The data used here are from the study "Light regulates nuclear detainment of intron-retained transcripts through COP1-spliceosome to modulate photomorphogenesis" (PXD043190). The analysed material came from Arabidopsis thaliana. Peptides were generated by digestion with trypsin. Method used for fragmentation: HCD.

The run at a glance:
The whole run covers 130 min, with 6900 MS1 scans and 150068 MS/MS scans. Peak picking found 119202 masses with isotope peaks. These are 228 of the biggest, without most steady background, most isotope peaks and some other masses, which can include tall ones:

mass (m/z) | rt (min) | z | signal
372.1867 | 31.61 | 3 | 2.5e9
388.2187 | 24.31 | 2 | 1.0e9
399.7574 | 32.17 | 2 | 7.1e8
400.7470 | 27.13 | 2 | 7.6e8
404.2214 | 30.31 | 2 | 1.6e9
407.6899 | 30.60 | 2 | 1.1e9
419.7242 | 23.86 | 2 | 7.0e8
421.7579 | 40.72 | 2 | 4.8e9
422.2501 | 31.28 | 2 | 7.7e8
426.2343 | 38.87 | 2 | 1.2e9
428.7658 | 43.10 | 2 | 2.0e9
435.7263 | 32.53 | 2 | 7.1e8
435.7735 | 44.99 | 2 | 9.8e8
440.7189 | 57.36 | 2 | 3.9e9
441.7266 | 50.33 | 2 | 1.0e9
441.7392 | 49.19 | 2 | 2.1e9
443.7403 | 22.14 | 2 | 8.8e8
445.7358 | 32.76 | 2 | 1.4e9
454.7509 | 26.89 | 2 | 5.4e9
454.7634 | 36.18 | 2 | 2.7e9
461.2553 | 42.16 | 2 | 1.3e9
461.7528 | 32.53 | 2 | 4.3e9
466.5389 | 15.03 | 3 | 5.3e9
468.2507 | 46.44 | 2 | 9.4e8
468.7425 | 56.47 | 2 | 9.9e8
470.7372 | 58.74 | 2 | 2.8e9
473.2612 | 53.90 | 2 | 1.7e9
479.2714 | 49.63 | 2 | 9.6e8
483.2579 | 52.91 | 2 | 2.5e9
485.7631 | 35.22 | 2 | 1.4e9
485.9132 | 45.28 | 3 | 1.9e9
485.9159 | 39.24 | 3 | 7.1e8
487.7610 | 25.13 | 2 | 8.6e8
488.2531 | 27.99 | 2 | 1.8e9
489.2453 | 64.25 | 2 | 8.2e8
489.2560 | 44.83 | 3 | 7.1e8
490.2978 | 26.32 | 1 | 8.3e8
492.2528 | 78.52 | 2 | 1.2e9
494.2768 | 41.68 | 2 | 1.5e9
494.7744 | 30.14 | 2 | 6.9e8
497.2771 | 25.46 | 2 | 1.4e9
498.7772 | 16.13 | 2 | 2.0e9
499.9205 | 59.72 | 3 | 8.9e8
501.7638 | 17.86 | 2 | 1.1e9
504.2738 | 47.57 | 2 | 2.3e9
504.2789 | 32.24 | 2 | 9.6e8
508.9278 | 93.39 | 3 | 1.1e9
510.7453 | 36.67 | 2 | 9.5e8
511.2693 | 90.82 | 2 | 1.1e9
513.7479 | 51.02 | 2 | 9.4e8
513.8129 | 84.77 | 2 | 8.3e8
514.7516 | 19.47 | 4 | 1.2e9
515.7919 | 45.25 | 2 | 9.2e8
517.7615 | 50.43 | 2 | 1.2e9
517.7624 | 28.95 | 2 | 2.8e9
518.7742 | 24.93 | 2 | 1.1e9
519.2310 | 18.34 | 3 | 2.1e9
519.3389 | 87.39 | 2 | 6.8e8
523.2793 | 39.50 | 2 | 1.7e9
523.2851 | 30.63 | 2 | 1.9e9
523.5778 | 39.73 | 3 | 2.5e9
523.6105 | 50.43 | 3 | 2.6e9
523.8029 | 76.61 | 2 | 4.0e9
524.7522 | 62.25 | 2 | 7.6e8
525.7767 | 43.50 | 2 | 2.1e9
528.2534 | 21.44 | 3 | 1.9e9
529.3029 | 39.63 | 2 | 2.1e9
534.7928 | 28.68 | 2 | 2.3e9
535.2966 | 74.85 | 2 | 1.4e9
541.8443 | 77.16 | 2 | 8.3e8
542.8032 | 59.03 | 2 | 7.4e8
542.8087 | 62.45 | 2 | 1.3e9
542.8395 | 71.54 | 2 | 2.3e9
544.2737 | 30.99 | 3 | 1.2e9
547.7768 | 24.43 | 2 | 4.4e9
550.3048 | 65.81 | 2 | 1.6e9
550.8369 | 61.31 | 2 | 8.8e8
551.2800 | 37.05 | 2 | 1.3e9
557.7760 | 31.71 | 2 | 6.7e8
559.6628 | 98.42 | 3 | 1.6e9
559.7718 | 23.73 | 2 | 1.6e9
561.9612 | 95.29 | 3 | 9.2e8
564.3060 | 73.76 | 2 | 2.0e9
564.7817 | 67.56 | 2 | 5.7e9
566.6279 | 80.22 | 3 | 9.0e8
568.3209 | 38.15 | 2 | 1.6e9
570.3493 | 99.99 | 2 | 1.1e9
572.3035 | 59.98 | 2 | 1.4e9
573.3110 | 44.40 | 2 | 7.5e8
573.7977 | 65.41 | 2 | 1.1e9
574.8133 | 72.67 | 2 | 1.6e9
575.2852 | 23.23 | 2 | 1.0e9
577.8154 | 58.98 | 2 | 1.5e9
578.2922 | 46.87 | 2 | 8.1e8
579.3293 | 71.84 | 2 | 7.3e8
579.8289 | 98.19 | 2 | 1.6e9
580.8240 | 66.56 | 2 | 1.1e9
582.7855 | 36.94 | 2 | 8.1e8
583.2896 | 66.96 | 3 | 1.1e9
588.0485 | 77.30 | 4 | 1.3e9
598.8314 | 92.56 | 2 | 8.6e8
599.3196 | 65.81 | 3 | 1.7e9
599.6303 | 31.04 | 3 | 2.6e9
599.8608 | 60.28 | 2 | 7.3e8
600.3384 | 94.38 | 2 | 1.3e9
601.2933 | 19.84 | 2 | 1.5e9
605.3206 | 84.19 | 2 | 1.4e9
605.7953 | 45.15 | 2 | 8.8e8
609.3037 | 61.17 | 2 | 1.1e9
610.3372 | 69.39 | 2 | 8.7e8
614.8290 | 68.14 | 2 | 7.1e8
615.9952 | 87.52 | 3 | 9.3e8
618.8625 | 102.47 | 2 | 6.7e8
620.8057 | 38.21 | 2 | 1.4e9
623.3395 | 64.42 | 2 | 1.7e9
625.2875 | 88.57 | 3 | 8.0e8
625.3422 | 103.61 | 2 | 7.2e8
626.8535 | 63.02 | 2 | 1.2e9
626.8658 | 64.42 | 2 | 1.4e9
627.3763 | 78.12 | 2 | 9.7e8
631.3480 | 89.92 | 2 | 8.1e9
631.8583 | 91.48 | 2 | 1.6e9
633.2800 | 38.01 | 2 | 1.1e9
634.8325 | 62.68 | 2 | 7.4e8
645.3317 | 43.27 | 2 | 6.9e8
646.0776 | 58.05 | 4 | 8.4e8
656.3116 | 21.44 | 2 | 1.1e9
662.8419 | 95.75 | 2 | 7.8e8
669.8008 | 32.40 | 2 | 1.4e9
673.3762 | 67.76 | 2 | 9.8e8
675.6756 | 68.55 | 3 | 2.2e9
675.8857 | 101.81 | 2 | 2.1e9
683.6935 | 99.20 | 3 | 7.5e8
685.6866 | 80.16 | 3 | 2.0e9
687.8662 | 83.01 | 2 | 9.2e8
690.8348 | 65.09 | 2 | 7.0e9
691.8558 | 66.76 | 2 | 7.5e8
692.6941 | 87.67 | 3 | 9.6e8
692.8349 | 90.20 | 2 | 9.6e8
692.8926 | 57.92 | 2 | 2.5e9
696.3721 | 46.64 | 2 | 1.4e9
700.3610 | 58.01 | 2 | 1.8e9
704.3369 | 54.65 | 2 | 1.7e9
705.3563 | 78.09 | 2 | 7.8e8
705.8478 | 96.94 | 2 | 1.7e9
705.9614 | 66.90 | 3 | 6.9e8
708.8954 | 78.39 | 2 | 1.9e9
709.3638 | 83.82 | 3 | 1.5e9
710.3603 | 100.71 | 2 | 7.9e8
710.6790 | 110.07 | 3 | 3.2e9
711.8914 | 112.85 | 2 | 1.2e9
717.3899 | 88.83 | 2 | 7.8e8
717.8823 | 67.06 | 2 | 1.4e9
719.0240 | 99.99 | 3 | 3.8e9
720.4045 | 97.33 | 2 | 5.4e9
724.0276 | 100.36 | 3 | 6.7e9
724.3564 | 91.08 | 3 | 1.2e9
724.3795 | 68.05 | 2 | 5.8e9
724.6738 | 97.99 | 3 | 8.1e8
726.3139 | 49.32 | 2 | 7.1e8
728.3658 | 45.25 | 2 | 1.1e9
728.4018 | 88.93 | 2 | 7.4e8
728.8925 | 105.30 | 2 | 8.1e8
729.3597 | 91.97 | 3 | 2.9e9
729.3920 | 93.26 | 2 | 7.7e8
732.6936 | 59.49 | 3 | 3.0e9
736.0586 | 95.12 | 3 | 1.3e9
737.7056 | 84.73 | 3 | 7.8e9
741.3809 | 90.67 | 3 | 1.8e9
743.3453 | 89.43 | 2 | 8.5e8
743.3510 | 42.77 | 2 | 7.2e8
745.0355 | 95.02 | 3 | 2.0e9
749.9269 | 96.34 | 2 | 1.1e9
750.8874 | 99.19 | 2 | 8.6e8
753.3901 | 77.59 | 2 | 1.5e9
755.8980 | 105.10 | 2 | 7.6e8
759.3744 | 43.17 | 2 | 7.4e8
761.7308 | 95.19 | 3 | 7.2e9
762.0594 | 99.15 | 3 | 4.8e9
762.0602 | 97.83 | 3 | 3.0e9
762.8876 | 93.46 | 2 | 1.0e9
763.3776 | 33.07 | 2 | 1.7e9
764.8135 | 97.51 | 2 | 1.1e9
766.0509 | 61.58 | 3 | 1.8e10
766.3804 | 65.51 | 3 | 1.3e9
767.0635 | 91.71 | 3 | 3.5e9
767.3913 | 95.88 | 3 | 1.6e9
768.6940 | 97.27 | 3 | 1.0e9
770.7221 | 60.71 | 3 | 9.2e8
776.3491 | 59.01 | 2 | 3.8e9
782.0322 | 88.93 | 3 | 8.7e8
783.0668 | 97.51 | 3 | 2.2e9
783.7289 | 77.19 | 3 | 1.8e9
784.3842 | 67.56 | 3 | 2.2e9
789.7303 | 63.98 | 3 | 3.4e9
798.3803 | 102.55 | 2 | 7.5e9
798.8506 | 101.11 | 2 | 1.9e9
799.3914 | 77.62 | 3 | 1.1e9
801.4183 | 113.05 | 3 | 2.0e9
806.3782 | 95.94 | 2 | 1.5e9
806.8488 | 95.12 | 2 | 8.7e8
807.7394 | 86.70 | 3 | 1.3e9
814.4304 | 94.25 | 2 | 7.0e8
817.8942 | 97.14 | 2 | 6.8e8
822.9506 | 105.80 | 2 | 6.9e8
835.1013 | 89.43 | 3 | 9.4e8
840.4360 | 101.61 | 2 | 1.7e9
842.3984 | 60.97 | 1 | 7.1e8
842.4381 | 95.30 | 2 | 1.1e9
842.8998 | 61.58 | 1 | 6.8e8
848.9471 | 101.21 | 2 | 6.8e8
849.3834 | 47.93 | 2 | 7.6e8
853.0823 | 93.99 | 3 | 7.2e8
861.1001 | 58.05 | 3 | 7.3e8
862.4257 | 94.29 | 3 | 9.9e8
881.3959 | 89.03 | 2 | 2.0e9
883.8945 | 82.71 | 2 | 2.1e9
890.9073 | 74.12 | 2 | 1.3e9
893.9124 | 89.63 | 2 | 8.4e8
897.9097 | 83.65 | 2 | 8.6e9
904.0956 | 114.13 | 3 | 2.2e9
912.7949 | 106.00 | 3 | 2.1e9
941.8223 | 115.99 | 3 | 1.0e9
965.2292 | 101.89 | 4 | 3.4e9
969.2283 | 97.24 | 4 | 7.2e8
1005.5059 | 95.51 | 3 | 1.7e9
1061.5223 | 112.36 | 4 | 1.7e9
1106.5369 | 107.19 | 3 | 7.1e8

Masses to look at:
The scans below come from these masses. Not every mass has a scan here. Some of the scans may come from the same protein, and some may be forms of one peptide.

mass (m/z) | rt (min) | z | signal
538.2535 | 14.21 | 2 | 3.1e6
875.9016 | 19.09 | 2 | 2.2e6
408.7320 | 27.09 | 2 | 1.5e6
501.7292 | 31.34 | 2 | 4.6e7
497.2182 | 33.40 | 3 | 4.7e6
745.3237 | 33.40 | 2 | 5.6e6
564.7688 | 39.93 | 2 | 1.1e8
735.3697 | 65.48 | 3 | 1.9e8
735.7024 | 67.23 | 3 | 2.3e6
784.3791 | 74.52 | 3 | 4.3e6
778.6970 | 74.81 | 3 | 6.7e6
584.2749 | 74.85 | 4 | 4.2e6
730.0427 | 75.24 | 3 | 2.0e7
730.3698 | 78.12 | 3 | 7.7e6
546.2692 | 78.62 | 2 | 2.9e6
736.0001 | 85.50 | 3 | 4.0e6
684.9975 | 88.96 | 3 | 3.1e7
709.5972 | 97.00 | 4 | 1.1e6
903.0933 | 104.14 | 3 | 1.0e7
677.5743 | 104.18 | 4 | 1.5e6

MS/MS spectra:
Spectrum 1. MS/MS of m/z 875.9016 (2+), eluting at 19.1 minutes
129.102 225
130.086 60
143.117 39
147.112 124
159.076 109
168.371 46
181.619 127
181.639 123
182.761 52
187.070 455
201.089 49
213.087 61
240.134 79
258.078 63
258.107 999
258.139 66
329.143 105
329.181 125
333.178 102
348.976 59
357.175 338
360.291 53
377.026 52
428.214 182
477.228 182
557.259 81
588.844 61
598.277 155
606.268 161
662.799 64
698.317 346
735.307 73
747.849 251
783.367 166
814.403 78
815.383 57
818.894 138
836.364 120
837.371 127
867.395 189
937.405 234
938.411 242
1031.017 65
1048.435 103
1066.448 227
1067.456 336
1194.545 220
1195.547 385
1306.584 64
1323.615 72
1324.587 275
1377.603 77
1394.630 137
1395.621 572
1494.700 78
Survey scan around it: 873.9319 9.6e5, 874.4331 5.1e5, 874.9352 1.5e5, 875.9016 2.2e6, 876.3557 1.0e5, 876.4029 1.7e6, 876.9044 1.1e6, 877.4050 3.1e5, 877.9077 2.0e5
Annotated peaks:
147.112 → y1 +K
333.178 → y3 +GE
477.228 → y5 +GS
606.268 → y6 +E
735.307 → y7 +E
836.364 → y8 +T
937.405 → y9 +T
1066.448 → y10 +E
1194.545 → y11 +K
1323.615 → y12 +E
1394.630 → y13 +A
187.070 → b2 +DA
258.107 → b3 +A
357.175 → b4 +V
428.214 → b5 +A
557.259 → b6 +E
814.403 → b8 +KE
129.102 → y1-H2O
130.086 → y1-NH3
1048.435 → y10-H2O
1306.584 → y12-NH3
1377.603 → y13-NH3
159.076 → a2
329.181 → a4
867.395 → precursor-NH3²⁺
837.371 → y8 iso1
938.411 → y9 iso1
Rank 1: DAAVAEKETTEEGSGEK
How sure: secure, 99%

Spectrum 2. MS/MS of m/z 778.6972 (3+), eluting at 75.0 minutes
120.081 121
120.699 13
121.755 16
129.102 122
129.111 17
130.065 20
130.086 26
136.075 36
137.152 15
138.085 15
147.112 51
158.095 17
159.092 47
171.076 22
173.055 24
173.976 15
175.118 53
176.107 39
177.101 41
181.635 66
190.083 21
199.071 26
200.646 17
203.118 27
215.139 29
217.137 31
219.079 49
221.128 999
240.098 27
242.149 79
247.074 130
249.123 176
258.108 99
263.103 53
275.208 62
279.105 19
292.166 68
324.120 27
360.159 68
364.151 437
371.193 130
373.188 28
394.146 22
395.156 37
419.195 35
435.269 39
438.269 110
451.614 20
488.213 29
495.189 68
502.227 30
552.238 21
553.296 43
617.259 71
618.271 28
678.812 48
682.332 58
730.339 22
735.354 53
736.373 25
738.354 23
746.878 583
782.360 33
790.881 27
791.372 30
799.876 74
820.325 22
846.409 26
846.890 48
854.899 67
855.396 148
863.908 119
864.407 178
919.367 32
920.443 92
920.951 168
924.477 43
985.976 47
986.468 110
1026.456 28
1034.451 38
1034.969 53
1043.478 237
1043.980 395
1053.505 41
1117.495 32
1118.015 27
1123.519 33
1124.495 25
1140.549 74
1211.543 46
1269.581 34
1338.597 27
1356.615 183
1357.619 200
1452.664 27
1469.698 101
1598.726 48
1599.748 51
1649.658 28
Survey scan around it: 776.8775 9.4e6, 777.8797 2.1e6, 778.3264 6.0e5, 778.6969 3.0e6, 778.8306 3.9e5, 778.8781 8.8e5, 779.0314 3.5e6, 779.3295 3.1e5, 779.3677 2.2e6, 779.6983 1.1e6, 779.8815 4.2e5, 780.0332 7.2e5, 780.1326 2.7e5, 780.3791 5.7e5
Annotated peaks:
147.112 → y1 +K
275.208 → y2 +K
438.269 → y3 +Y
553.296 → y4 +D
682.332 → y5 +E
924.477 → y7 +NK
1053.505 → y8 +E
1140.549 → y9 +S
1269.581 → y10 +E
1356.615 → y11 +S
678.812 → y11²⁺
1469.698 → y12 +I
735.354 → y12²⁺
1598.726 → y13 +E
799.876 → y13²⁺
863.908 → y14²⁺ +Q
920.443 → y15²⁺ +I
985.976 → y16²⁺ +M
1043.478 → y17²⁺ +D
249.123 → b2 +TF
364.151 → b3 +D
495.189 → b4 +M
129.102 → y1-H2O
130.086 → y1-NH3
1123.519 → y9-NH3
1338.597 → y11-H2O
1452.664 → y12-NH3
790.881 → y13-H2O²⁺
791.372 → y13-NH3²⁺
854.899 → y14-H2O²⁺
855.396 → y14-NH3²⁺
1034.969 → y17-NH3²⁺
221.128 → a2
219.079 → internal-DM-CO
240.098 → internal-QE-H2O
242.149 → internal-IQ
247.074 → internal-DM
258.108 → internal-QE
263.103 → internal-FD
292.166 → internal-YK
360.159 → internal-DMI
371.193 → internal-IQE
373.188 → internal-MIQ
488.213 → internal-DMIQ
502.227 → internal-MIQE
120.081 → imm(F)
136.075 → imm(Y)
864.407 → y14²⁺ iso1
920.951 → y15²⁺ iso1
1043.980 → y17²⁺ iso1
1357.619 → y11 iso1
Rank 1: TFDMIQEISESENKEDYKK
How sure: secure, 99%

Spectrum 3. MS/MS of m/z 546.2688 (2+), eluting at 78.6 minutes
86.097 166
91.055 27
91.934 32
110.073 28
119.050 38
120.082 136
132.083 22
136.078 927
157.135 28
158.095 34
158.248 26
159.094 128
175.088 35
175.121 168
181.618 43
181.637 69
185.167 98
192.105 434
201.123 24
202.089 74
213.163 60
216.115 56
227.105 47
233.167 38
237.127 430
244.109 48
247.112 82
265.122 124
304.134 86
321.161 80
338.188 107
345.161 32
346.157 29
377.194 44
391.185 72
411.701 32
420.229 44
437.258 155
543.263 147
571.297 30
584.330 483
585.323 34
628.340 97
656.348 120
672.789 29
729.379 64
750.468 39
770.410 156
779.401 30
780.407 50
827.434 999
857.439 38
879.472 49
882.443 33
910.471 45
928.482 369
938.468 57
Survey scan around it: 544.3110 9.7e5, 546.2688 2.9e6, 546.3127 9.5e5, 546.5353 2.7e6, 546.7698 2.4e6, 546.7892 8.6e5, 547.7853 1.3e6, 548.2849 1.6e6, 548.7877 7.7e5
Annotated peaks:
175.121 → y1 +R
338.188 → y2 +Y
437.258 → y3 +V
584.330 → y4 +F
770.410 → y5 +W
827.434 → y6 +G
928.482 → y7 +T
265.122 → b2 +YT
158.095 → y1-NH3
321.161 → y2-NH3
420.229 → y3-NH3
377.194 → y5-NH3²⁺
910.471 → y7-H2O
247.112 → b2-H2O
304.134 → b3-H2O
237.127 → a2
345.161 → internal-TGW
391.185 → internal-GWF
120.082 → imm(F)
136.078 → imm(Y)
159.094 → imm(W)
Rank 1: YTGWFVYR
How sure: secure, 99%

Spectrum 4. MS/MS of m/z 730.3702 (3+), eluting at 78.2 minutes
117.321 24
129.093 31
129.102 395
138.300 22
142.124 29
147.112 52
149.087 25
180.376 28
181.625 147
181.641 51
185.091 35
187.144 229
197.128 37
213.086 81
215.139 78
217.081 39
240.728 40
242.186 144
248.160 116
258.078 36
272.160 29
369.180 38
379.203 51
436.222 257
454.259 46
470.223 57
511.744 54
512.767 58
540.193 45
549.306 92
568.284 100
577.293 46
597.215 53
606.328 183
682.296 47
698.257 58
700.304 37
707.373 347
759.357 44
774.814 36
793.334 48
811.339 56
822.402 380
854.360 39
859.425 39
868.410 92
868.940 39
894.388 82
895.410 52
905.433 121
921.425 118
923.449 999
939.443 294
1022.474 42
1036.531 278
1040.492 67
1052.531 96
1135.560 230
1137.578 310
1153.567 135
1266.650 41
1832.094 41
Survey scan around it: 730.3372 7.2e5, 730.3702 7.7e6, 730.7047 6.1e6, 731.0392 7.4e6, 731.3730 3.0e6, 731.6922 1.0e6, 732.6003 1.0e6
Annotated peaks:
147.112 → y1 +K
248.160 → y2 +T
379.203 → y3 +M
436.222 → y4 +G
549.306 → y5 +I
606.328 → y6 +G
707.373 → y7 +T
822.402 → y8 +D
923.449 → y9 +T
1036.531 → y10 +I
1137.578 → y11 +T
868.410 → y17²⁺
242.186 → b2 +IK
454.259 → b4 +PD
939.443 → b9
470.223 → b9²⁺
1052.531 → b10 +I
1153.567 → b11 +T
577.293 → b11²⁺
1266.650 → b12 +I
129.102 → y1-H2O
905.433 → y9-H2O
859.425 → y17-H2O²⁺
921.425 → b9-H2O
1135.560 → b11-H2O
568.284 → b11-H2O²⁺
868.940 → b17-NH3²⁺
185.091 → internal-PD-CO
187.144 → internal-TI-CO
197.128 → internal-TI-H2O
213.086 → internal-PD
215.139 → internal-TI
217.081 → internal-TD
272.160 → internal-GTI
540.193 → internal-PDPDN[Deamidated]
597.215 → internal-PDPDN[Deamidated]G
Rank 1: IKPDPDN[Deamidated]GTITITDTGIGMTK
How sure: probable, 90%

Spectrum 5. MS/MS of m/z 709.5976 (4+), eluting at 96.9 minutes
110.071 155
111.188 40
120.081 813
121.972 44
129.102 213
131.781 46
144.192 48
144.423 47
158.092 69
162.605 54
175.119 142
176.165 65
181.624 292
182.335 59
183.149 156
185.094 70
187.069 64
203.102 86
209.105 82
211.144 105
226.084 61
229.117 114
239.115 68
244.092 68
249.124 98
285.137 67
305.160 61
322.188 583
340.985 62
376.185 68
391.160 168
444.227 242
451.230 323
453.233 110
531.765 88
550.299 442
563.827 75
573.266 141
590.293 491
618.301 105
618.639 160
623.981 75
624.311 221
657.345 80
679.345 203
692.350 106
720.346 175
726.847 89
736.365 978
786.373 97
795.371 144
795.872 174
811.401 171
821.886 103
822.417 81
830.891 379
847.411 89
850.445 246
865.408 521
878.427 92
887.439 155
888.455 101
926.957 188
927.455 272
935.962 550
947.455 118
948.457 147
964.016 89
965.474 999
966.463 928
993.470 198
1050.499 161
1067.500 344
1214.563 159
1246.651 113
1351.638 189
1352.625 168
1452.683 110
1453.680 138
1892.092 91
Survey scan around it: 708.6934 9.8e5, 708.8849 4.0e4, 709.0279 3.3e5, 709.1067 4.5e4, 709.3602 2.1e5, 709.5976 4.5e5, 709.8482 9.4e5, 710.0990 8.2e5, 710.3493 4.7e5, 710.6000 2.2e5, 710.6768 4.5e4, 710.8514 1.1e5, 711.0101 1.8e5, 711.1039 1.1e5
Annotated peaks:
175.119 → y1 +R
322.188 → y2 +F
451.230 → y3 +E
550.299 → y4 +V
679.345 → y5 +E
736.365 → y6 +G
865.408 → y7 +E
966.463 → y8 +T
1067.500 → y9 +T
1214.563 → y10 +F
1351.638 → y11 +H
1452.683 → y12 +T
726.847 → y12²⁺
795.371 → y13²⁺ +H
830.891 → y14²⁺ +A
887.439 → y15²⁺ +L
935.962 → y16²⁺ +P
624.311 → y16³⁺
993.470 → y17²⁺ +D
590.293 → b5
850.445 → b7 +FL
965.474 → b8 +D
531.765 → b9²⁺ +P
1246.651 → b11 +LA
692.350 → b12²⁺ +H
811.401 → b14²⁺ +TH
623.981 → b16³⁺ +FT
1050.499 → b18²⁺ +TE
158.092 → y1-NH3
305.160 → y2-NH3
786.373 → y13-H2O²⁺
821.886 → y14-H2O²⁺
878.427 → y15-H2O²⁺
927.455 → y16-NH3²⁺
444.227 → b4-NH3
573.266 → b5-NH3
720.346 → b6-NH3
947.455 → b8-H2O
948.457 → b8-NH3
926.957 → b16-NH3²⁺
183.149 → internal-PL-CO
185.094 → internal-TT-H2O
203.102 → internal-TT
209.105 → internal-AH
211.144 → internal-PL
226.084 → internal-NE-H2O
229.117 → internal-LD
239.115 → internal-HT
244.092 → internal-NE
249.124 → internal-FT
285.137 → internal-HF
376.185 → internal-FLD
391.160 → internal-FNE
657.345 → internal-PLAHTH
110.071 → imm(H)
120.081 → imm(F)
795.872 → y13²⁺ iso1
1453.680 → y12 iso1
Rank 1: KAFNEFLDPLAHTHFTTEGEVEFR
How sure: secure, 99%

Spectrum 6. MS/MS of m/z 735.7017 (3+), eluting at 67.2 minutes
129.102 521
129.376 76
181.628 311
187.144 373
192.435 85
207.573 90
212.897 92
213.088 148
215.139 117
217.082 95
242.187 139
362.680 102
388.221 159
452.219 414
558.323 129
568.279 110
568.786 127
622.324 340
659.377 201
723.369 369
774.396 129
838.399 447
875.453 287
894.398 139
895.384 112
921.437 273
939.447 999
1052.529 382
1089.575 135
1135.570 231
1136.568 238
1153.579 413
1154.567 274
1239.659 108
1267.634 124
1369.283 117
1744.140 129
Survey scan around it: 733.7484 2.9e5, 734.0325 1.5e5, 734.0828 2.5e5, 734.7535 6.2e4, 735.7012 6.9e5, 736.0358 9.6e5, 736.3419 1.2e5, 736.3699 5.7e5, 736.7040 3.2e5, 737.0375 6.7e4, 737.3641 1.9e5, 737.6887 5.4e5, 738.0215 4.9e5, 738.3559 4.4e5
Annotated peaks:
452.219 → y4
622.324 → y6 +GI
723.369 → y7 +T
242.187 → b2 +IK
838.399 → b8
939.447 → b9 +T
1052.529 → b10 +I
1153.579 → b11 +T
129.102 → y1-H2O
388.221 → y4-CH4SO
558.323 → y6-CH4SO
659.377 → y7-CH4SO
774.396 → y8-CH4SO
875.453 → y9-CH4SO
1089.575 → y11-CH4SO
921.437 → b9-H2O
1135.570 → b11-H2O
568.786 → b11-NH3²⁺
187.144 → internal-TI-CO
213.088 → internal-PD
215.139 → internal-TI
217.082 → internal-TD
1136.568 → b11-H2O iso1
Rank 1: IKPDPDN[Deamidated]GTITITDTGIGM[Oxidation]TK
How sure: outside chance, 35%

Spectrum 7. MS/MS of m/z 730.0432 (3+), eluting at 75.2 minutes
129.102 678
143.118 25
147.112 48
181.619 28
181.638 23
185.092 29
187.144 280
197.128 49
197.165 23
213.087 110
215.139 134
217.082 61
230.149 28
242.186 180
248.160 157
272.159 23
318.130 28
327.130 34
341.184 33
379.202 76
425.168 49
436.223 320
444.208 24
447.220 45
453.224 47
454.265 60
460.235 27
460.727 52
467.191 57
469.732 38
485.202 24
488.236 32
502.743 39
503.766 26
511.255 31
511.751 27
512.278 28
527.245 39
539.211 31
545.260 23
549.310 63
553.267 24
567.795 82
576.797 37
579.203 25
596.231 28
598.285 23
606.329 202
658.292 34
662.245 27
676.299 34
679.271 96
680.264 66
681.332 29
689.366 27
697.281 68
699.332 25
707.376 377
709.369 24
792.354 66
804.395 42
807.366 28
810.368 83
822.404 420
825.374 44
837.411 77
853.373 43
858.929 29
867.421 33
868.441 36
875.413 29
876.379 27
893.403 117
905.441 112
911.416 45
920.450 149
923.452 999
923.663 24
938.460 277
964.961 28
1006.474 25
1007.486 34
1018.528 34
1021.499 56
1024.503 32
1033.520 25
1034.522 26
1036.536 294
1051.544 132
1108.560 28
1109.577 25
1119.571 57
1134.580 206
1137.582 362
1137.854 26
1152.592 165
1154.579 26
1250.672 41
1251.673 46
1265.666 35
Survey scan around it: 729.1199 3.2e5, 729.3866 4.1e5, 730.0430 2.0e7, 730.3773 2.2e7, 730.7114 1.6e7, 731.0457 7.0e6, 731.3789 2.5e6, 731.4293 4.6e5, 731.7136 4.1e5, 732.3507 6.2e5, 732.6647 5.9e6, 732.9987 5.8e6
Relative to scan 4, this peptide measures about 0.98 Da lighter. The peaks in common include that scan's y4, y5, y6, y7, y8, y9, y10 and y11. Shifted by that mass, divided by the ion's charge: that scan's b9 to 938.460, b9²⁺ to 469.732, b10 to 1051.544, b11 to 1152.592, b11²⁺ to 576.797.
Annotated peaks:
147.112 → y1 +K
248.160 → y2 +T
379.202 → y3 +M
436.223 → y4 +G
549.310 → y5 +I
606.329 → y6 +G
707.376 → y7 +T
822.404 → y8 +D
923.452 → y9 +T
1036.536 → y10 +I
1137.582 → y11 +T
1250.672 → y12 +I
242.186 → b2 +IK
454.265 → b4 +PD
837.411 → b8
938.460 → b9 +T
469.732 → b9²⁺
1051.544 → b10 +I
1152.592 → b11 +T
576.797 → b11²⁺
1265.666 → b12 +I
129.102 → y1-H2O
230.149 → y2-H2O
689.366 → y7-H2O
804.395 → y8-H2O
905.441 → y9-H2O
453.224 → y9-H2O²⁺
1018.528 → y10-H2O
1119.571 → y11-H2O
858.929 → y17-H2O²⁺
964.961 → y19-H2O²⁺
920.450 → b9-H2O
460.727 → b9-H2O²⁺
1034.522 → b10-NH3
1134.580 → b11-H2O
567.795 → b11-H2O²⁺
868.441 → b17-NH3²⁺
185.092 → internal-PD-CO
187.144 → internal-TI-CO
197.128 → internal-TI-H2O
213.087 → internal-PD
215.139 → internal-TI
217.082 → internal-TD
272.159 → internal-GTI
318.130 → internal-TDT
327.130 → internal-PDN
341.184 → internal-KPD
425.168 → internal-PDPD
485.202 → internal-PDNGT
539.211 → internal-PDPDN
596.231 → internal-PDPDNG
598.285 → internal-PDNGTI
1251.673 → y12 iso1
Rank 1: IKPDPDNGTITITDTGIGMTK
How sure: secure, 99%

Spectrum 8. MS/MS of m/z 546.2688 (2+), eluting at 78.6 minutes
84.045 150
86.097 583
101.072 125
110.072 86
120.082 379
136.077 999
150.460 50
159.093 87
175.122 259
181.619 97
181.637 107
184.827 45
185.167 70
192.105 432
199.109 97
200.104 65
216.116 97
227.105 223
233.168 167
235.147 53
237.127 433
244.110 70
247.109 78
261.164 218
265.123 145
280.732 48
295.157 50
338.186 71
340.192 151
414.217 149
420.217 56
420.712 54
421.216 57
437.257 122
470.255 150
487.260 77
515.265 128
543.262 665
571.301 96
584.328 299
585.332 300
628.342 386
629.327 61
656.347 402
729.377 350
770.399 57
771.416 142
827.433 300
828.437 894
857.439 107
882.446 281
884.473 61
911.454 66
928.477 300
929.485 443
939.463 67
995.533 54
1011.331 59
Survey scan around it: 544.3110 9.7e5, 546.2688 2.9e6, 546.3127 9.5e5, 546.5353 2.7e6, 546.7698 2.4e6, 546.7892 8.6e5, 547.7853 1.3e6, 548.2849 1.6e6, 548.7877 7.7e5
The same precursor as scan 3 and at about the same time. Recurring here: that scan's b2, y1, y2, y3, y4, y5, y6 and y7.
Annotated peaks:
175.122 → y1 +R
338.186 → y2 +Y
437.257 → y3 +V
584.328 → y4 +F
770.399 → y5 +W
827.433 → y6 +G
414.217 → y6²⁺
928.477 → y7 +T
265.123 → b2 +YT
911.454 → y7-NH3
247.109 → b2-H2O
237.127 → a2
120.082 → imm(F)
136.077 → imm(Y)
159.093 → imm(W)
Rank 1: YTGWFVYR
How sure: secure, 99%

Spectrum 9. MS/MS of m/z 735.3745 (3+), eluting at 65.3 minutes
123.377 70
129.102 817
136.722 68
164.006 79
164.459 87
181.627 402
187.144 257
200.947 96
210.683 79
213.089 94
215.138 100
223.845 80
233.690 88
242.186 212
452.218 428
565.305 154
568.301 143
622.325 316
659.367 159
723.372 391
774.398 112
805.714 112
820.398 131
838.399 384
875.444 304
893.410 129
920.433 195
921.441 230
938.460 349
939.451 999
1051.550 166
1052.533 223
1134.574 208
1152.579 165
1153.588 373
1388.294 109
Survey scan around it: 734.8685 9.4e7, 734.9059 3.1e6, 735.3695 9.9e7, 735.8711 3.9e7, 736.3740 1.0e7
Compared with scan 7, the neutral mass is about 15.99 Da heavier. The peaks in common include scan 7's b2, b9, b10 and b11. Moved by the same mass: scan 7's y4 to 452.218, y5 to 565.305, y6 to 622.325, y7 to 723.372, y8 to 838.399.
Annotated peaks:
452.218 → y4
565.305 → y5 +I
622.325 → y6 +G
723.372 → y7 +T
838.399 → y8 +D
939.451 → y9 +T
1052.533 → y10 +I
1153.588 → y11 +T
242.186 → b2 +IK
938.460 → b9
1051.550 → b10 +I
1152.579 → b11 +T
129.102 → y1-H2O
774.398 → y8-CH4SO
875.444 → y9-CH4SO
921.441 → b9-NH3
1134.574 → b11-H2O
187.144 → internal-TI-CO
213.089 → internal-PD
215.138 → internal-TI
Rank 1: IKPDPDNGTITITDTGIGM[Oxidation]TK
How sure: secure, 99%

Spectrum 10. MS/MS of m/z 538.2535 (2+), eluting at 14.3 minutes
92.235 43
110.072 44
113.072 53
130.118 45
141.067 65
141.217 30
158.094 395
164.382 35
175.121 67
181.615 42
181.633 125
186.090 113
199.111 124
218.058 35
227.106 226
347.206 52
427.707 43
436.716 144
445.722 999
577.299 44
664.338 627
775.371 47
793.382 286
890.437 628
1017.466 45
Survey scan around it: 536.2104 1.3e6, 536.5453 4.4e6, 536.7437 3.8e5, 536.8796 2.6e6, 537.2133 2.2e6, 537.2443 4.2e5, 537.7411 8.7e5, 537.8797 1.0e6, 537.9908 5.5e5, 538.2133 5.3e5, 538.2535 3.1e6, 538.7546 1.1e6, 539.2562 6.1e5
Annotated peaks:
175.121 → y1 +R
347.206 → y3 +AT
577.299 → y5 +TE
664.338 → y6 +S
793.382 → y7 +E
890.437 → y8 +P
445.722 → y8²⁺
186.090 → b2 +NA
775.371 → y7-H2O
436.716 → y8-H2O²⁺
158.094 → a2
199.111 → internal-PE-CO
227.106 → internal-PE
Rank 1: NAPESTEATR
How sure: secure, 99%

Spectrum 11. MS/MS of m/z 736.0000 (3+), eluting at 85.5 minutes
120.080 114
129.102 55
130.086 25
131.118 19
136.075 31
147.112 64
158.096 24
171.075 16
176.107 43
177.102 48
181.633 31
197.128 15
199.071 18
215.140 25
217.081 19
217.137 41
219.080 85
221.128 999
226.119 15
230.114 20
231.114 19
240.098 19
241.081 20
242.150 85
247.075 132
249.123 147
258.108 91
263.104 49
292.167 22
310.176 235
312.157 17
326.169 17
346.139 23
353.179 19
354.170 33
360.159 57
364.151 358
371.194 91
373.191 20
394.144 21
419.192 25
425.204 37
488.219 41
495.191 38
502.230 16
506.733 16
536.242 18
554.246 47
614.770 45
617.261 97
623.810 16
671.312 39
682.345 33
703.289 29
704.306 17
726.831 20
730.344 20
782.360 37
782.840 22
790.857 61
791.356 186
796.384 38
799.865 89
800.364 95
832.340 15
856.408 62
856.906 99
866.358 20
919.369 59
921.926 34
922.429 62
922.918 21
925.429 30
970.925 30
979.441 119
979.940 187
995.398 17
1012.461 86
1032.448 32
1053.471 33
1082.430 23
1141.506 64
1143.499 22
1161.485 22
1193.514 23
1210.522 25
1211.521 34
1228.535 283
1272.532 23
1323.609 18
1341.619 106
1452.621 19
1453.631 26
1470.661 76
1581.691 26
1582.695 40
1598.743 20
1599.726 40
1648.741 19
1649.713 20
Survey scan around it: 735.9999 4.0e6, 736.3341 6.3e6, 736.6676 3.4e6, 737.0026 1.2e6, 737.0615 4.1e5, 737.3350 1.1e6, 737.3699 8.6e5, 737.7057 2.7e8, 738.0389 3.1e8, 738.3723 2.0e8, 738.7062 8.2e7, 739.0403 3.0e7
Compared with scan 2, this peptide measures about 128.09 Da lighter. The peaks in common include scan 2's b2, b3, b4 and y1. Shifted by that mass: scan 2's y3 to 310.176 (y2 here), y4 to 425.204 (y3 here), y5 to 554.246 (y4 here), y7 to 796.384 (y6 here), y8 to 925.429 (y7 here).
Annotated peaks:
147.112 → y1 +K
310.176 → y2 +Y
425.204 → y3 +D
554.246 → y4 +E
682.345 → y5 +K
796.384 → y6 +N
925.429 → y7 +E
1012.461 → y8 +S
506.733 → y8²⁺
1141.506 → y9 +E
1228.535 → y10 +S
614.770 → y10²⁺
1341.619 → y11 +I
671.312 → y11²⁺
1470.661 → y12 +E
799.865 → y13²⁺ +Q
856.408 → y14²⁺ +I
921.926 → y15²⁺ +M
979.441 → y16²⁺ +D
249.123 → b2 +TF
364.151 → b3 +D
495.191 → b4 +M
129.102 → y1-H2O
130.086 → y1-NH3
292.167 → y2-H2O
1210.522 → y10-H2O
1323.609 → y11-H2O
1453.631 → y12-NH3
726.831 → y12-H2O²⁺
1581.691 → y13-NH3
790.857 → y13-H2O²⁺
791.356 → y13-NH3²⁺
970.925 → y16-NH3²⁺
231.114 → b2-H2O
346.139 → b3-H2O
221.128 → a2
199.071 → internal-SE-H2O
217.081 → internal-SE
219.080 → internal-DM-CO
230.114 → internal-QE-CO
240.098 → internal-QE-H2O
242.150 → internal-IQ
247.075 → internal-DM
258.108 → internal-QE
263.104 → internal-FD
353.179 → internal-IQE-H2O
360.159 → internal-DMI
371.194 → internal-IQE
373.191 → internal-MIQ
394.144 → internal-FDM
488.219 → internal-DMIQ
502.230 → internal-MIQE
120.080 → imm(F)
136.075 → imm(Y)
800.364 → y13²⁺ iso1
856.906 → y14²⁺ iso1
922.429 → y15²⁺ iso1
979.940 → y16²⁺ iso1
1211.521 → y10-H2O iso1
1582.695 → y13-NH3 iso1
Rank 1: TFDMIQEISESENKEDYK
How sure: secure, 99%

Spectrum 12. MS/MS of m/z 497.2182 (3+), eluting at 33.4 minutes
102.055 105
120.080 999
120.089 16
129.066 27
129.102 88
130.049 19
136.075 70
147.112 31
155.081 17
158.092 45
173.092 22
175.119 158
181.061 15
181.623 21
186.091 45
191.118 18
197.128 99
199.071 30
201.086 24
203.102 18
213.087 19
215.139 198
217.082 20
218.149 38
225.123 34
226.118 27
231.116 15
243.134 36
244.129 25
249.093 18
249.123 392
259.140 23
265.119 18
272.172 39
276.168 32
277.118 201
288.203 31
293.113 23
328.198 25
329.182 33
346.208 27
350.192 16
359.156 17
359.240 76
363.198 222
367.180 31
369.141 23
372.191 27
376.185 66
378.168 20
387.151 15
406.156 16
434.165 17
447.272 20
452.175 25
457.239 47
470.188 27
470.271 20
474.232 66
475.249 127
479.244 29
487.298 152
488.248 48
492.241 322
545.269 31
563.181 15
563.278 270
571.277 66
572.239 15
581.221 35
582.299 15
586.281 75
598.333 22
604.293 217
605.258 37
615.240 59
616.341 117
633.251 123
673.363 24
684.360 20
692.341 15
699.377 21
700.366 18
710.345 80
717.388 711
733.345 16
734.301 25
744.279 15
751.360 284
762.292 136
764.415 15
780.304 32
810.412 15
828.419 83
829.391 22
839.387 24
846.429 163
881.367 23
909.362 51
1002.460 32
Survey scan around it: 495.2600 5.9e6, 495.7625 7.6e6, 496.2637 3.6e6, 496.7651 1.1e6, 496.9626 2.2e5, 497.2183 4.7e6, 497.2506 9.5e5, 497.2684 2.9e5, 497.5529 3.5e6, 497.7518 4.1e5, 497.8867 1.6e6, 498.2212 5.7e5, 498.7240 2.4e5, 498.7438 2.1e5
Annotated peaks:
175.119 → y1 +R
276.168 → y2 +T
363.198 → y3 +S
492.241 → y4 +E
563.278 → y5 +A
710.345 → y6 +F
839.387 → y7 +E
1002.460 → y8 +Y
780.304 → b6
158.092 → y1-NH3
259.140 → y2-NH3
474.232 → y4-H2O
545.269 → y5-H2O
692.341 → y6-H2O
470.188 → b4-H2O
633.251 → b5-H2O
762.292 → b6-H2O
909.362 → b7-H2O
102.055 → a1
217.082 → a2
359.156 → internal-DDK
120.080 → imm(F)
136.075 → imm(Y)
Rank 1: EDDKYEFAESTR
How sure: secure, 99%

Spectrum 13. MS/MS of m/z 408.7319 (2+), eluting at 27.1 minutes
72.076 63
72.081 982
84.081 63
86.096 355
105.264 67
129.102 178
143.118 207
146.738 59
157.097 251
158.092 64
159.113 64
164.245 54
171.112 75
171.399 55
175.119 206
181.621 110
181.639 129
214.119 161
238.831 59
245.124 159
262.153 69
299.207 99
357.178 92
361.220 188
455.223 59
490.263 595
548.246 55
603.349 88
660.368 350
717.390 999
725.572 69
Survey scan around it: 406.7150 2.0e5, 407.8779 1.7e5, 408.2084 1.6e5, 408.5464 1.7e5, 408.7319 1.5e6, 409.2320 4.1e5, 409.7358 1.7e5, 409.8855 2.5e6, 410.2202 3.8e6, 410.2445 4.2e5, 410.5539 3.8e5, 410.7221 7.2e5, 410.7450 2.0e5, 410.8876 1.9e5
Annotated peaks:
175.119 → y1 +R
262.153 → y2 +S
361.220 → y3 +V
490.263 → y4 +E
603.349 → y5 +I
660.368 → y6 +G
717.390 → y7 +G
157.097 → b2 +VG
214.119 → b3 +G
158.092 → y1-NH3
245.124 → y2-NH3
129.102 → a2
143.118 → internal-GI-CO
171.112 → internal-GI
357.178 → internal-GGIE
72.081 → imm(V)
86.096 → imm(L/I)
Rank 1: VGGIEVSR
How sure: secure, 99%

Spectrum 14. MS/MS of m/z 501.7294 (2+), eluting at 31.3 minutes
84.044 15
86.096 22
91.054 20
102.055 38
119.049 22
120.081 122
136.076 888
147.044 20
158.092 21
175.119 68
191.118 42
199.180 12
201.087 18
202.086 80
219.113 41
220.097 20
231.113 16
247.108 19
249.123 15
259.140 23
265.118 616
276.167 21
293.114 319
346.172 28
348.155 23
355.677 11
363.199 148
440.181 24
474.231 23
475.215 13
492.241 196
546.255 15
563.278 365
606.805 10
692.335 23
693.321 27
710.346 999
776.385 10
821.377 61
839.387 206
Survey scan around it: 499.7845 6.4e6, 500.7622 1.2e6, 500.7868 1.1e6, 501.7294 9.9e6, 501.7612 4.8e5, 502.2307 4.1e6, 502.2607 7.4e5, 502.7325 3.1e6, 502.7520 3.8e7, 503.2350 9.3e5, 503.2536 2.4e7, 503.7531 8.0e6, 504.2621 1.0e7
Relative to scan 12, this peptide measures about 487.19 Da lighter. Shared peaks include scan 12's y1, y2, y3, y4, y5, y6 and y7. Moved by the same mass: scan 12's b6 to 293.114 (b2 here).
Annotated peaks:
175.119 → y1 +R
276.167 → y2 +T
363.199 → y3 +S
492.241 → y4 +E
563.278 → y5 +A
710.346 → y6 +F
355.677 → y6²⁺
839.387 → y7 +E
293.114 → b2 +YE
440.181 → b3 +F
158.092 → y1-NH3
259.140 → y2-NH3
346.172 → y3-NH3
474.231 → y4-H2O
475.215 → y4-NH3
546.255 → y5-NH3
692.335 → y6-H2O
693.321 → y6-NH3
821.377 → y7-H2O
265.118 → a2
191.118 → internal-FA-CO
201.087 → internal-AE
219.113 → internal-FA
348.155 → internal-EFA
84.044 → imm(E-H2O)
102.055 → imm(E)
120.081 → imm(F)
136.076 → imm(Y)
Rank 1: YEFAESTR
How sure: secure, 99%

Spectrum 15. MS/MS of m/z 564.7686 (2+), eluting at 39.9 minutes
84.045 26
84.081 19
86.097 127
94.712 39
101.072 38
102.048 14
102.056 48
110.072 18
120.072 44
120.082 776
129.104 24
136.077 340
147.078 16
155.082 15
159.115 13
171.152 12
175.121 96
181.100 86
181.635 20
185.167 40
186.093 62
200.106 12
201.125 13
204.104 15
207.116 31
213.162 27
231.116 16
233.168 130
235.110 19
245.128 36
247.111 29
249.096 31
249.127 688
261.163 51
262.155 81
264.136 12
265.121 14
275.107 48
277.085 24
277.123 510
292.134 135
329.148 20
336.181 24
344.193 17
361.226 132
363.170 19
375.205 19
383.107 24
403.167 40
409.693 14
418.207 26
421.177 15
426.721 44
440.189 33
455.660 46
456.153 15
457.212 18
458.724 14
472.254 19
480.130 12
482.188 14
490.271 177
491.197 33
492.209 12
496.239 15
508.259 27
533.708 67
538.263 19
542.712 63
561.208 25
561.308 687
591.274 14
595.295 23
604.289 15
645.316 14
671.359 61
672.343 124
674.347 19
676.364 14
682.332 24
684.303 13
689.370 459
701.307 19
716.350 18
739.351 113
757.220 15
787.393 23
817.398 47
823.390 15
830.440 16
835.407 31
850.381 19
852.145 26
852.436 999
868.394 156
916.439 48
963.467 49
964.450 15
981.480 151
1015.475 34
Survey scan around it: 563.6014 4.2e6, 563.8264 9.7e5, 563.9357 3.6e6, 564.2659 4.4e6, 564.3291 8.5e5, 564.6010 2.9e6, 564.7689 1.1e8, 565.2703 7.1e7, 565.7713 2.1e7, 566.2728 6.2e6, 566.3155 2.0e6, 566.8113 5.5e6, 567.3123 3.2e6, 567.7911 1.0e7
Annotated peaks:
175.121 → y1 +R
262.155 → y2 +S
361.226 → y3 +V
490.271 → y4 +E
561.308 → y5 +A
689.370 → y6 +Q
852.436 → y7 +Y
426.721 → y7²⁺
981.480 → y8 +E
277.123 → b2 +FE
440.189 → b3 +Y
245.128 → y2-NH3
671.359 → y6-H2O
672.343 → y6-NH3
336.181 → y6-H2O²⁺
835.407 → y7-NH3
418.207 → y7-NH3²⁺
963.467 → y8-H2O
964.450 → y8-NH3
850.381 → b7-NH3
249.127 → a2
200.106 → internal-QA
292.134 → internal-YQ
363.170 → internal-YQA
403.167 → internal-EYQ-H2O
421.177 → internal-EYQ
84.045 → imm(E-H2O)
101.072 → imm(Q)
102.056 → imm(E)
120.082 → imm(F)
136.077 → imm(Y)
Rank 1: FEYQAEVSR
How sure: secure, 99%

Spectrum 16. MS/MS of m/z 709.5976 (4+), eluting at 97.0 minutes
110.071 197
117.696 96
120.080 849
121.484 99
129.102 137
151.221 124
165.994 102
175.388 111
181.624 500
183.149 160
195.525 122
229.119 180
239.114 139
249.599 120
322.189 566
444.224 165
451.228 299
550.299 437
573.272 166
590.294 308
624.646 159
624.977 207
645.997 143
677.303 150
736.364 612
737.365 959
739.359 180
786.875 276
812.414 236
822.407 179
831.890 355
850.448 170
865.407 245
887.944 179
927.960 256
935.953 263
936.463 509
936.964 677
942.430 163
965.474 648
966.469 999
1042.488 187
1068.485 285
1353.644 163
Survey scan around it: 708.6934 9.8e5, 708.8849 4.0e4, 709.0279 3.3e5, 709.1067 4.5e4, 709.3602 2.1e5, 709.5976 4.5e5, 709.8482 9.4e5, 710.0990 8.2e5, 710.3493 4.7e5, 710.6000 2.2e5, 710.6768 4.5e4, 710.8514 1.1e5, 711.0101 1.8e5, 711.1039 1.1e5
The same precursor as scan 5 and at about the same time. Recurring here: scan 5's b7, b8, y2, y3, y4, y6, y7 and y16²⁺.
Annotated peaks:
322.189 → y2 +FR
451.228 → y3 +E
550.299 → y4 +V
736.364 → y6 +GE
865.407 → y7 +E
935.953 → y16²⁺
590.294 → b5
737.365 → b6 +F
850.448 → b7 +L
965.474 → b8 +D
444.224 → b4-NH3
573.272 → b5-NH3
229.119 → internal-LD
239.114 → internal-HT
110.071 → imm(H)
120.080 → imm(F)
936.463 → y16²⁺ iso1
936.964 → y16²⁺ iso2
Rank 1: KAFNEFLDPLAHTHFTTEGEVEFR
How sure: probable, 90%

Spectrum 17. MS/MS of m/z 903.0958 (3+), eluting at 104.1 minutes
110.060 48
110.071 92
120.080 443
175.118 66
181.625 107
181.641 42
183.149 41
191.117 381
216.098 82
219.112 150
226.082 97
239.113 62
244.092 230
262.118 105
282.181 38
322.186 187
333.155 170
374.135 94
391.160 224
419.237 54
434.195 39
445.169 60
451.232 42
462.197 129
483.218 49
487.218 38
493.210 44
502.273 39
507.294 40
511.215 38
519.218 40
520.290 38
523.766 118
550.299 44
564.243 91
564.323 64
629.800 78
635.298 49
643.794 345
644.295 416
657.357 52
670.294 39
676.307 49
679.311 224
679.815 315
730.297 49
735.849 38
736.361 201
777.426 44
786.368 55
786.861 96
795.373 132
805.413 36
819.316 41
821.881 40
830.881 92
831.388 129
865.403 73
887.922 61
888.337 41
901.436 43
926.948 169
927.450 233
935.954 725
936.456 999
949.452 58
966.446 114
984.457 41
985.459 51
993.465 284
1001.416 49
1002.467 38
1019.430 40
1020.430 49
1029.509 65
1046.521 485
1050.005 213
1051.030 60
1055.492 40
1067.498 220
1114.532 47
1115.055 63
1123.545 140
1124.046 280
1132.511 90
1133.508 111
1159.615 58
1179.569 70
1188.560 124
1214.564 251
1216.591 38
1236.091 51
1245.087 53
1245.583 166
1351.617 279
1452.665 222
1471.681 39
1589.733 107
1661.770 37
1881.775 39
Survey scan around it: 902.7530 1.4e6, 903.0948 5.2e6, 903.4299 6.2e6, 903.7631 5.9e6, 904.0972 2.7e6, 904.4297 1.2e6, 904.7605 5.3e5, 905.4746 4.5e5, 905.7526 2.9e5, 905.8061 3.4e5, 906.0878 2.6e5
Against scan 5, this peptide measures about 128.10 Da lighter. Recurring here: scan 5's y9, y10, y11, y12, y13²⁺, y14²⁺, y16²⁺ and y17²⁺. Moved by the same mass: that scan's b5 to 462.197 (b4 here).
Annotated peaks:
175.118 → y1 +R
322.186 → y2 +F
451.232 → y3 +E
550.299 → y4 +V
736.361 → y6 +GE
865.403 → y7 +E
966.446 → y8 +T
1067.498 → y9 +T
1214.564 → y10 +F
1351.617 → y11 +H
676.307 → y11²⁺
1452.665 → y12 +T
1589.733 → y13 +H
795.373 → y13²⁺
830.881 → y14²⁺ +A
935.954 → y16²⁺ +PL
993.465 → y17²⁺ +D
1050.005 → y18²⁺ +L
1123.545 → y19²⁺ +F
1245.087 → y21²⁺ +NE
219.112 → b2 +AF
333.155 → b3 +N
462.197 → b4 +E
786.368 → y13-H2O²⁺
786.861 → y13-NH3²⁺
821.881 → y14-H2O²⁺
926.948 → y16-H2O²⁺
927.450 → y16-NH3²⁺
984.457 → y17-H2O²⁺
1114.532 → y19-H2O²⁺
1236.091 → y21-H2O²⁺
445.169 → b4-NH3
1029.509 → b9-H2O
191.117 → a2
216.098 → internal-NE-CO
226.082 → internal-NE-H2O
239.113 → internal-HT
244.092 → internal-NE
262.118 → internal-FN
282.181 → internal-PLA
391.160 → internal-FNE
419.237 → internal-PLAH
520.290 → internal-PLAHT
110.071 → imm(H)
120.080 → imm(F)
831.388 → y14²⁺ iso1
936.456 → y16²⁺ iso1
1124.046 → y19²⁺ iso1
Rank 1: AFNEFLDPLAHTHFTTEGEVEFR
How sure: secure, 99%

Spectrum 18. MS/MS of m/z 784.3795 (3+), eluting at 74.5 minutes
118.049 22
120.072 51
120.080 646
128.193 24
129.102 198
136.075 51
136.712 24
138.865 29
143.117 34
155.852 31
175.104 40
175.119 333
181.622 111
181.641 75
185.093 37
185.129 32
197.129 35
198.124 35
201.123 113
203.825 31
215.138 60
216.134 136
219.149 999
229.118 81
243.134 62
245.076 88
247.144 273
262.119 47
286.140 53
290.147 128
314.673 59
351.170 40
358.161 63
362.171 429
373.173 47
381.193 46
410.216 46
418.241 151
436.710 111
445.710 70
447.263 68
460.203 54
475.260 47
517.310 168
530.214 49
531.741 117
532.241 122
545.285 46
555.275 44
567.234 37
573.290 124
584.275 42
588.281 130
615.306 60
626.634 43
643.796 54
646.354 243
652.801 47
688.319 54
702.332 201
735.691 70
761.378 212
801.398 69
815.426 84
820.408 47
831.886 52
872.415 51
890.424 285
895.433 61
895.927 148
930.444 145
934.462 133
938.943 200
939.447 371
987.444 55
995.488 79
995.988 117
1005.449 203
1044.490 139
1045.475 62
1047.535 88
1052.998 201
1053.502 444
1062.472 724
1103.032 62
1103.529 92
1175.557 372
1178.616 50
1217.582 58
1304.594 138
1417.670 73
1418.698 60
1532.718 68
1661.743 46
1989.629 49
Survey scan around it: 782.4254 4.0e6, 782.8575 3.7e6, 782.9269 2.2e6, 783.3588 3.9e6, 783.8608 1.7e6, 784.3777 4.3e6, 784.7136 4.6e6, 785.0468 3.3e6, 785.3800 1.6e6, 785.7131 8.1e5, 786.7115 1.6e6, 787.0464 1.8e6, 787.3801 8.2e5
Annotated peaks:
175.119 → y1 +R
290.147 → y2 +D
418.241 → y3 +K
517.310 → y4 +V
646.354 → y5 +E
761.378 → y6 +D
381.193 → y6²⁺
890.424 → y7 +E
445.710 → y7²⁺
1005.449 → y8 +D
1062.472 → y9 +G
531.741 → y9²⁺
1175.557 → y10 +L
588.281 → y10²⁺
1304.594 → y11 +E
652.801 → y11²⁺
1417.670 → y12 +L
1532.718 → y13 +D
1661.743 → y14 +E
895.433 → y15²⁺ +K
938.943 → y16²⁺ +S
995.488 → y17²⁺ +I
1052.998 → y18²⁺ +D
702.332 → y18³⁺
247.144 → b2 +FV
362.171 → b3 +D
475.260 → b4 +I
410.216 → b7²⁺ +SKE
934.462 → b8 +D
1047.535 → b9 +L
314.673 → y5-H2O²⁺
872.415 → y7-H2O
436.710 → y7-H2O²⁺
987.444 → y8-H2O
643.796 → y11-H2O²⁺
1044.490 → y18-NH3²⁺
219.149 → a2
447.263 → a4
198.124 → internal-SK-H2O
201.123 → internal-IS
215.138 → internal-LE-CO
216.134 → internal-SK
229.118 → internal-DI
243.134 → internal-LE
245.076 → internal-ED
286.140 → internal-LGD
358.161 → internal-EDL
373.173 → internal-KED
460.203 → internal-SKED
120.080 → imm(F)
532.241 → y9²⁺ iso1
939.447 → y16²⁺ iso1
995.988 → y17²⁺ iso1
1053.502 → y18²⁺ iso1
Rank 1: FVDISKEDLELGDEDEVKDR
How sure: secure, 99%

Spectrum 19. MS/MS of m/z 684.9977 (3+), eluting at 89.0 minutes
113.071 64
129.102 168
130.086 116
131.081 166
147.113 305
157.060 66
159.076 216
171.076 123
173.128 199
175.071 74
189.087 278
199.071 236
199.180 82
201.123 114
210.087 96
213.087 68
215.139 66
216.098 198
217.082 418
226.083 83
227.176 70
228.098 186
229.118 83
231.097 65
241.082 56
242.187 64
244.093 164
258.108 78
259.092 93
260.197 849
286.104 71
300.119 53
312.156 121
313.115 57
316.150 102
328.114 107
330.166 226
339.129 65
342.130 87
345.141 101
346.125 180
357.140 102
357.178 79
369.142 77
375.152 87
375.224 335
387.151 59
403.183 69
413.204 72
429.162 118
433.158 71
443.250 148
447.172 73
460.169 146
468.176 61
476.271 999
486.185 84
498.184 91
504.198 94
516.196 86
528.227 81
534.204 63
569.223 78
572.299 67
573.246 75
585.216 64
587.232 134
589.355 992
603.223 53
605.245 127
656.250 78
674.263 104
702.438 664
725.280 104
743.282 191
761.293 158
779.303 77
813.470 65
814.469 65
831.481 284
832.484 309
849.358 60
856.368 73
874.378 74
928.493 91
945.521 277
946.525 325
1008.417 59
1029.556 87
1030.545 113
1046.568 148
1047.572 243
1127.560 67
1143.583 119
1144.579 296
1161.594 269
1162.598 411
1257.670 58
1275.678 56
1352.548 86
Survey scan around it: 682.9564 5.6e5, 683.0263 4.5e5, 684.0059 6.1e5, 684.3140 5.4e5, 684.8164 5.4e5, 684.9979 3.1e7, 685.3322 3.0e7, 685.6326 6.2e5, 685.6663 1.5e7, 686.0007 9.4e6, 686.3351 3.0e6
Annotated peaks:
147.113 → y1 +K
260.197 → y2 +L
375.224 → y3 +D
476.271 → y4 +T
589.355 → y5 +I
702.438 → y6 +L
831.481 → y7 +E
945.521 → y8 +N
1046.568 → y9 +T
1161.594 → y10 +D
159.076 → b2 +AS
375.152 → b4 +SE
504.198 → b5 +E
605.245 → b6 +T
779.303 → b8 +SS
129.102 → y1-H2O
130.086 → y1-NH3
242.187 → y2-H2O
813.470 → y7-H2O
928.493 → y8-NH3
1029.556 → y9-NH3
1143.583 → y10-H2O
1144.579 → y10-NH3
572.299 → y10-H2O²⁺
1257.670 → y11-NH3
228.098 → b3-H2O
357.140 → b4-H2O
486.185 → b5-H2O
587.232 → b6-H2O
674.263 → b7-H2O
761.293 → b8-H2O
874.378 → b9-H2O
131.081 → a2
157.060 → internal-SS-H2O
171.076 → internal-TS-H2O
173.128 → internal-SI-CO
175.071 → internal-SS
189.087 → internal-TS
199.071 → internal-SE-H2O
199.180 → internal-LI-CO
201.123 → internal-SI
213.087 → internal-ET-H2O
215.139 → internal-IT
216.098 → internal-TN
217.082 → internal-SE
226.083 → internal-NE-H2O
227.176 → internal-LI
229.118 → internal-ID
231.097 → internal-ET
241.082 → internal-EE-H2O
244.093 → internal-NE
259.092 → internal-EE
312.156 → internal-IDT-H2O
316.150 → internal-SID
328.114 → internal-SEE-H2O
330.166 → internal-IDT
345.141 → internal-TNE
346.125 → internal-SEE
357.178 → internal-NEL
403.183 → internal-SSID
433.158 → internal-SSEE
443.250 → internal-LITD
447.172 → internal-SEET
460.169 → internal-DTNE
814.469 → y7-H2O iso1
946.525 → y8 iso1
Rank 1: ASSEETSSIDTNELITDLK
How sure: secure, 99%

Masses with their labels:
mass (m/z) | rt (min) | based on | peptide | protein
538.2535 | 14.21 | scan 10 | NAPESTEATR | HSP90-5
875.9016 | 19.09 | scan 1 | DAAVAEKETTEEGSGEK | HSP90-5
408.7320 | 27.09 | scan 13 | VGGIEVSR | At3g18640
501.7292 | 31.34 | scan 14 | YEFAESTR | HSP90-5
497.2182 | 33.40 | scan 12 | EDDKYEFAESTR | HSP90-5
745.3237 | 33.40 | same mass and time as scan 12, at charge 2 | EDDKYEFAESTR | HSP90-5
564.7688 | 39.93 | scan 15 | FEYQAEVSR | HSP90-5 (or a close relative)
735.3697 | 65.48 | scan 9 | IKPDPDNGTITITDTGIGM[Oxidation]TK | HSP90-5
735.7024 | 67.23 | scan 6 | IKPDPDN[Deamidated]GTITITDTGIGM[Oxidation]TK (only a guess) | HSP90-5, if the peptide is right
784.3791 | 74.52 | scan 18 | FVDISKEDLELGDEDEVKDR | HSP90-5
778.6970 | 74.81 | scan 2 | TFDMIQEISESENKEDYKK | HSP90-5
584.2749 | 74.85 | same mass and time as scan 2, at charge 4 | TFDMIQEISESENKEDYKK | HSP90-5
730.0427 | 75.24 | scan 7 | IKPDPDNGTITITDTGIGMTK | HSP90-5
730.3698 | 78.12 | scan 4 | IKPDPDN[Deamidated]GTITITDTGIGMTK | HSP90-5
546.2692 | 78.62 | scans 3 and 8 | YTGWFVYR | CURT1A
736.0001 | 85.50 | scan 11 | TFDMIQEISESENKEDYK | HSP90-5
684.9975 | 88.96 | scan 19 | ASSEETSSIDTNELITDLK | CURT1A
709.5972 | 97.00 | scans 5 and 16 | KAFNEFLDPLAHTHFTTEGEVEFR | HSP90-5
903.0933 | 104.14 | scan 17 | AFNEFLDPLAHTHFTTEGEVEFR | HSP90-5
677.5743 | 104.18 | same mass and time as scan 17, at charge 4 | AFNEFLDPLAHTHFTTEGEVEFR | HSP90-5

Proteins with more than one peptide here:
- Scans 1, 2, 4, 5, 7, 9, 10, 11, 12, 14, 15, 16, 17 and 18: 11 peptides of Heat shock protein 90-5, chloroplastic (HSP90-5, Q9SIF2). These scans cover residues 62-87, 139-159, 259-270, 354-377, 461-479, 584-603 and 693-702 of its 780 residues. 1 of the peptides could also come from a close relative. Scan 6 may belong here too.
- Scans 3, 8 and 19: 2 peptides of Protein CURVATURE THYLAKOID 1A, chloroplastic (CURT1A, O04616). These scans cover residues 63-81 and 131-138 of its 164 residues.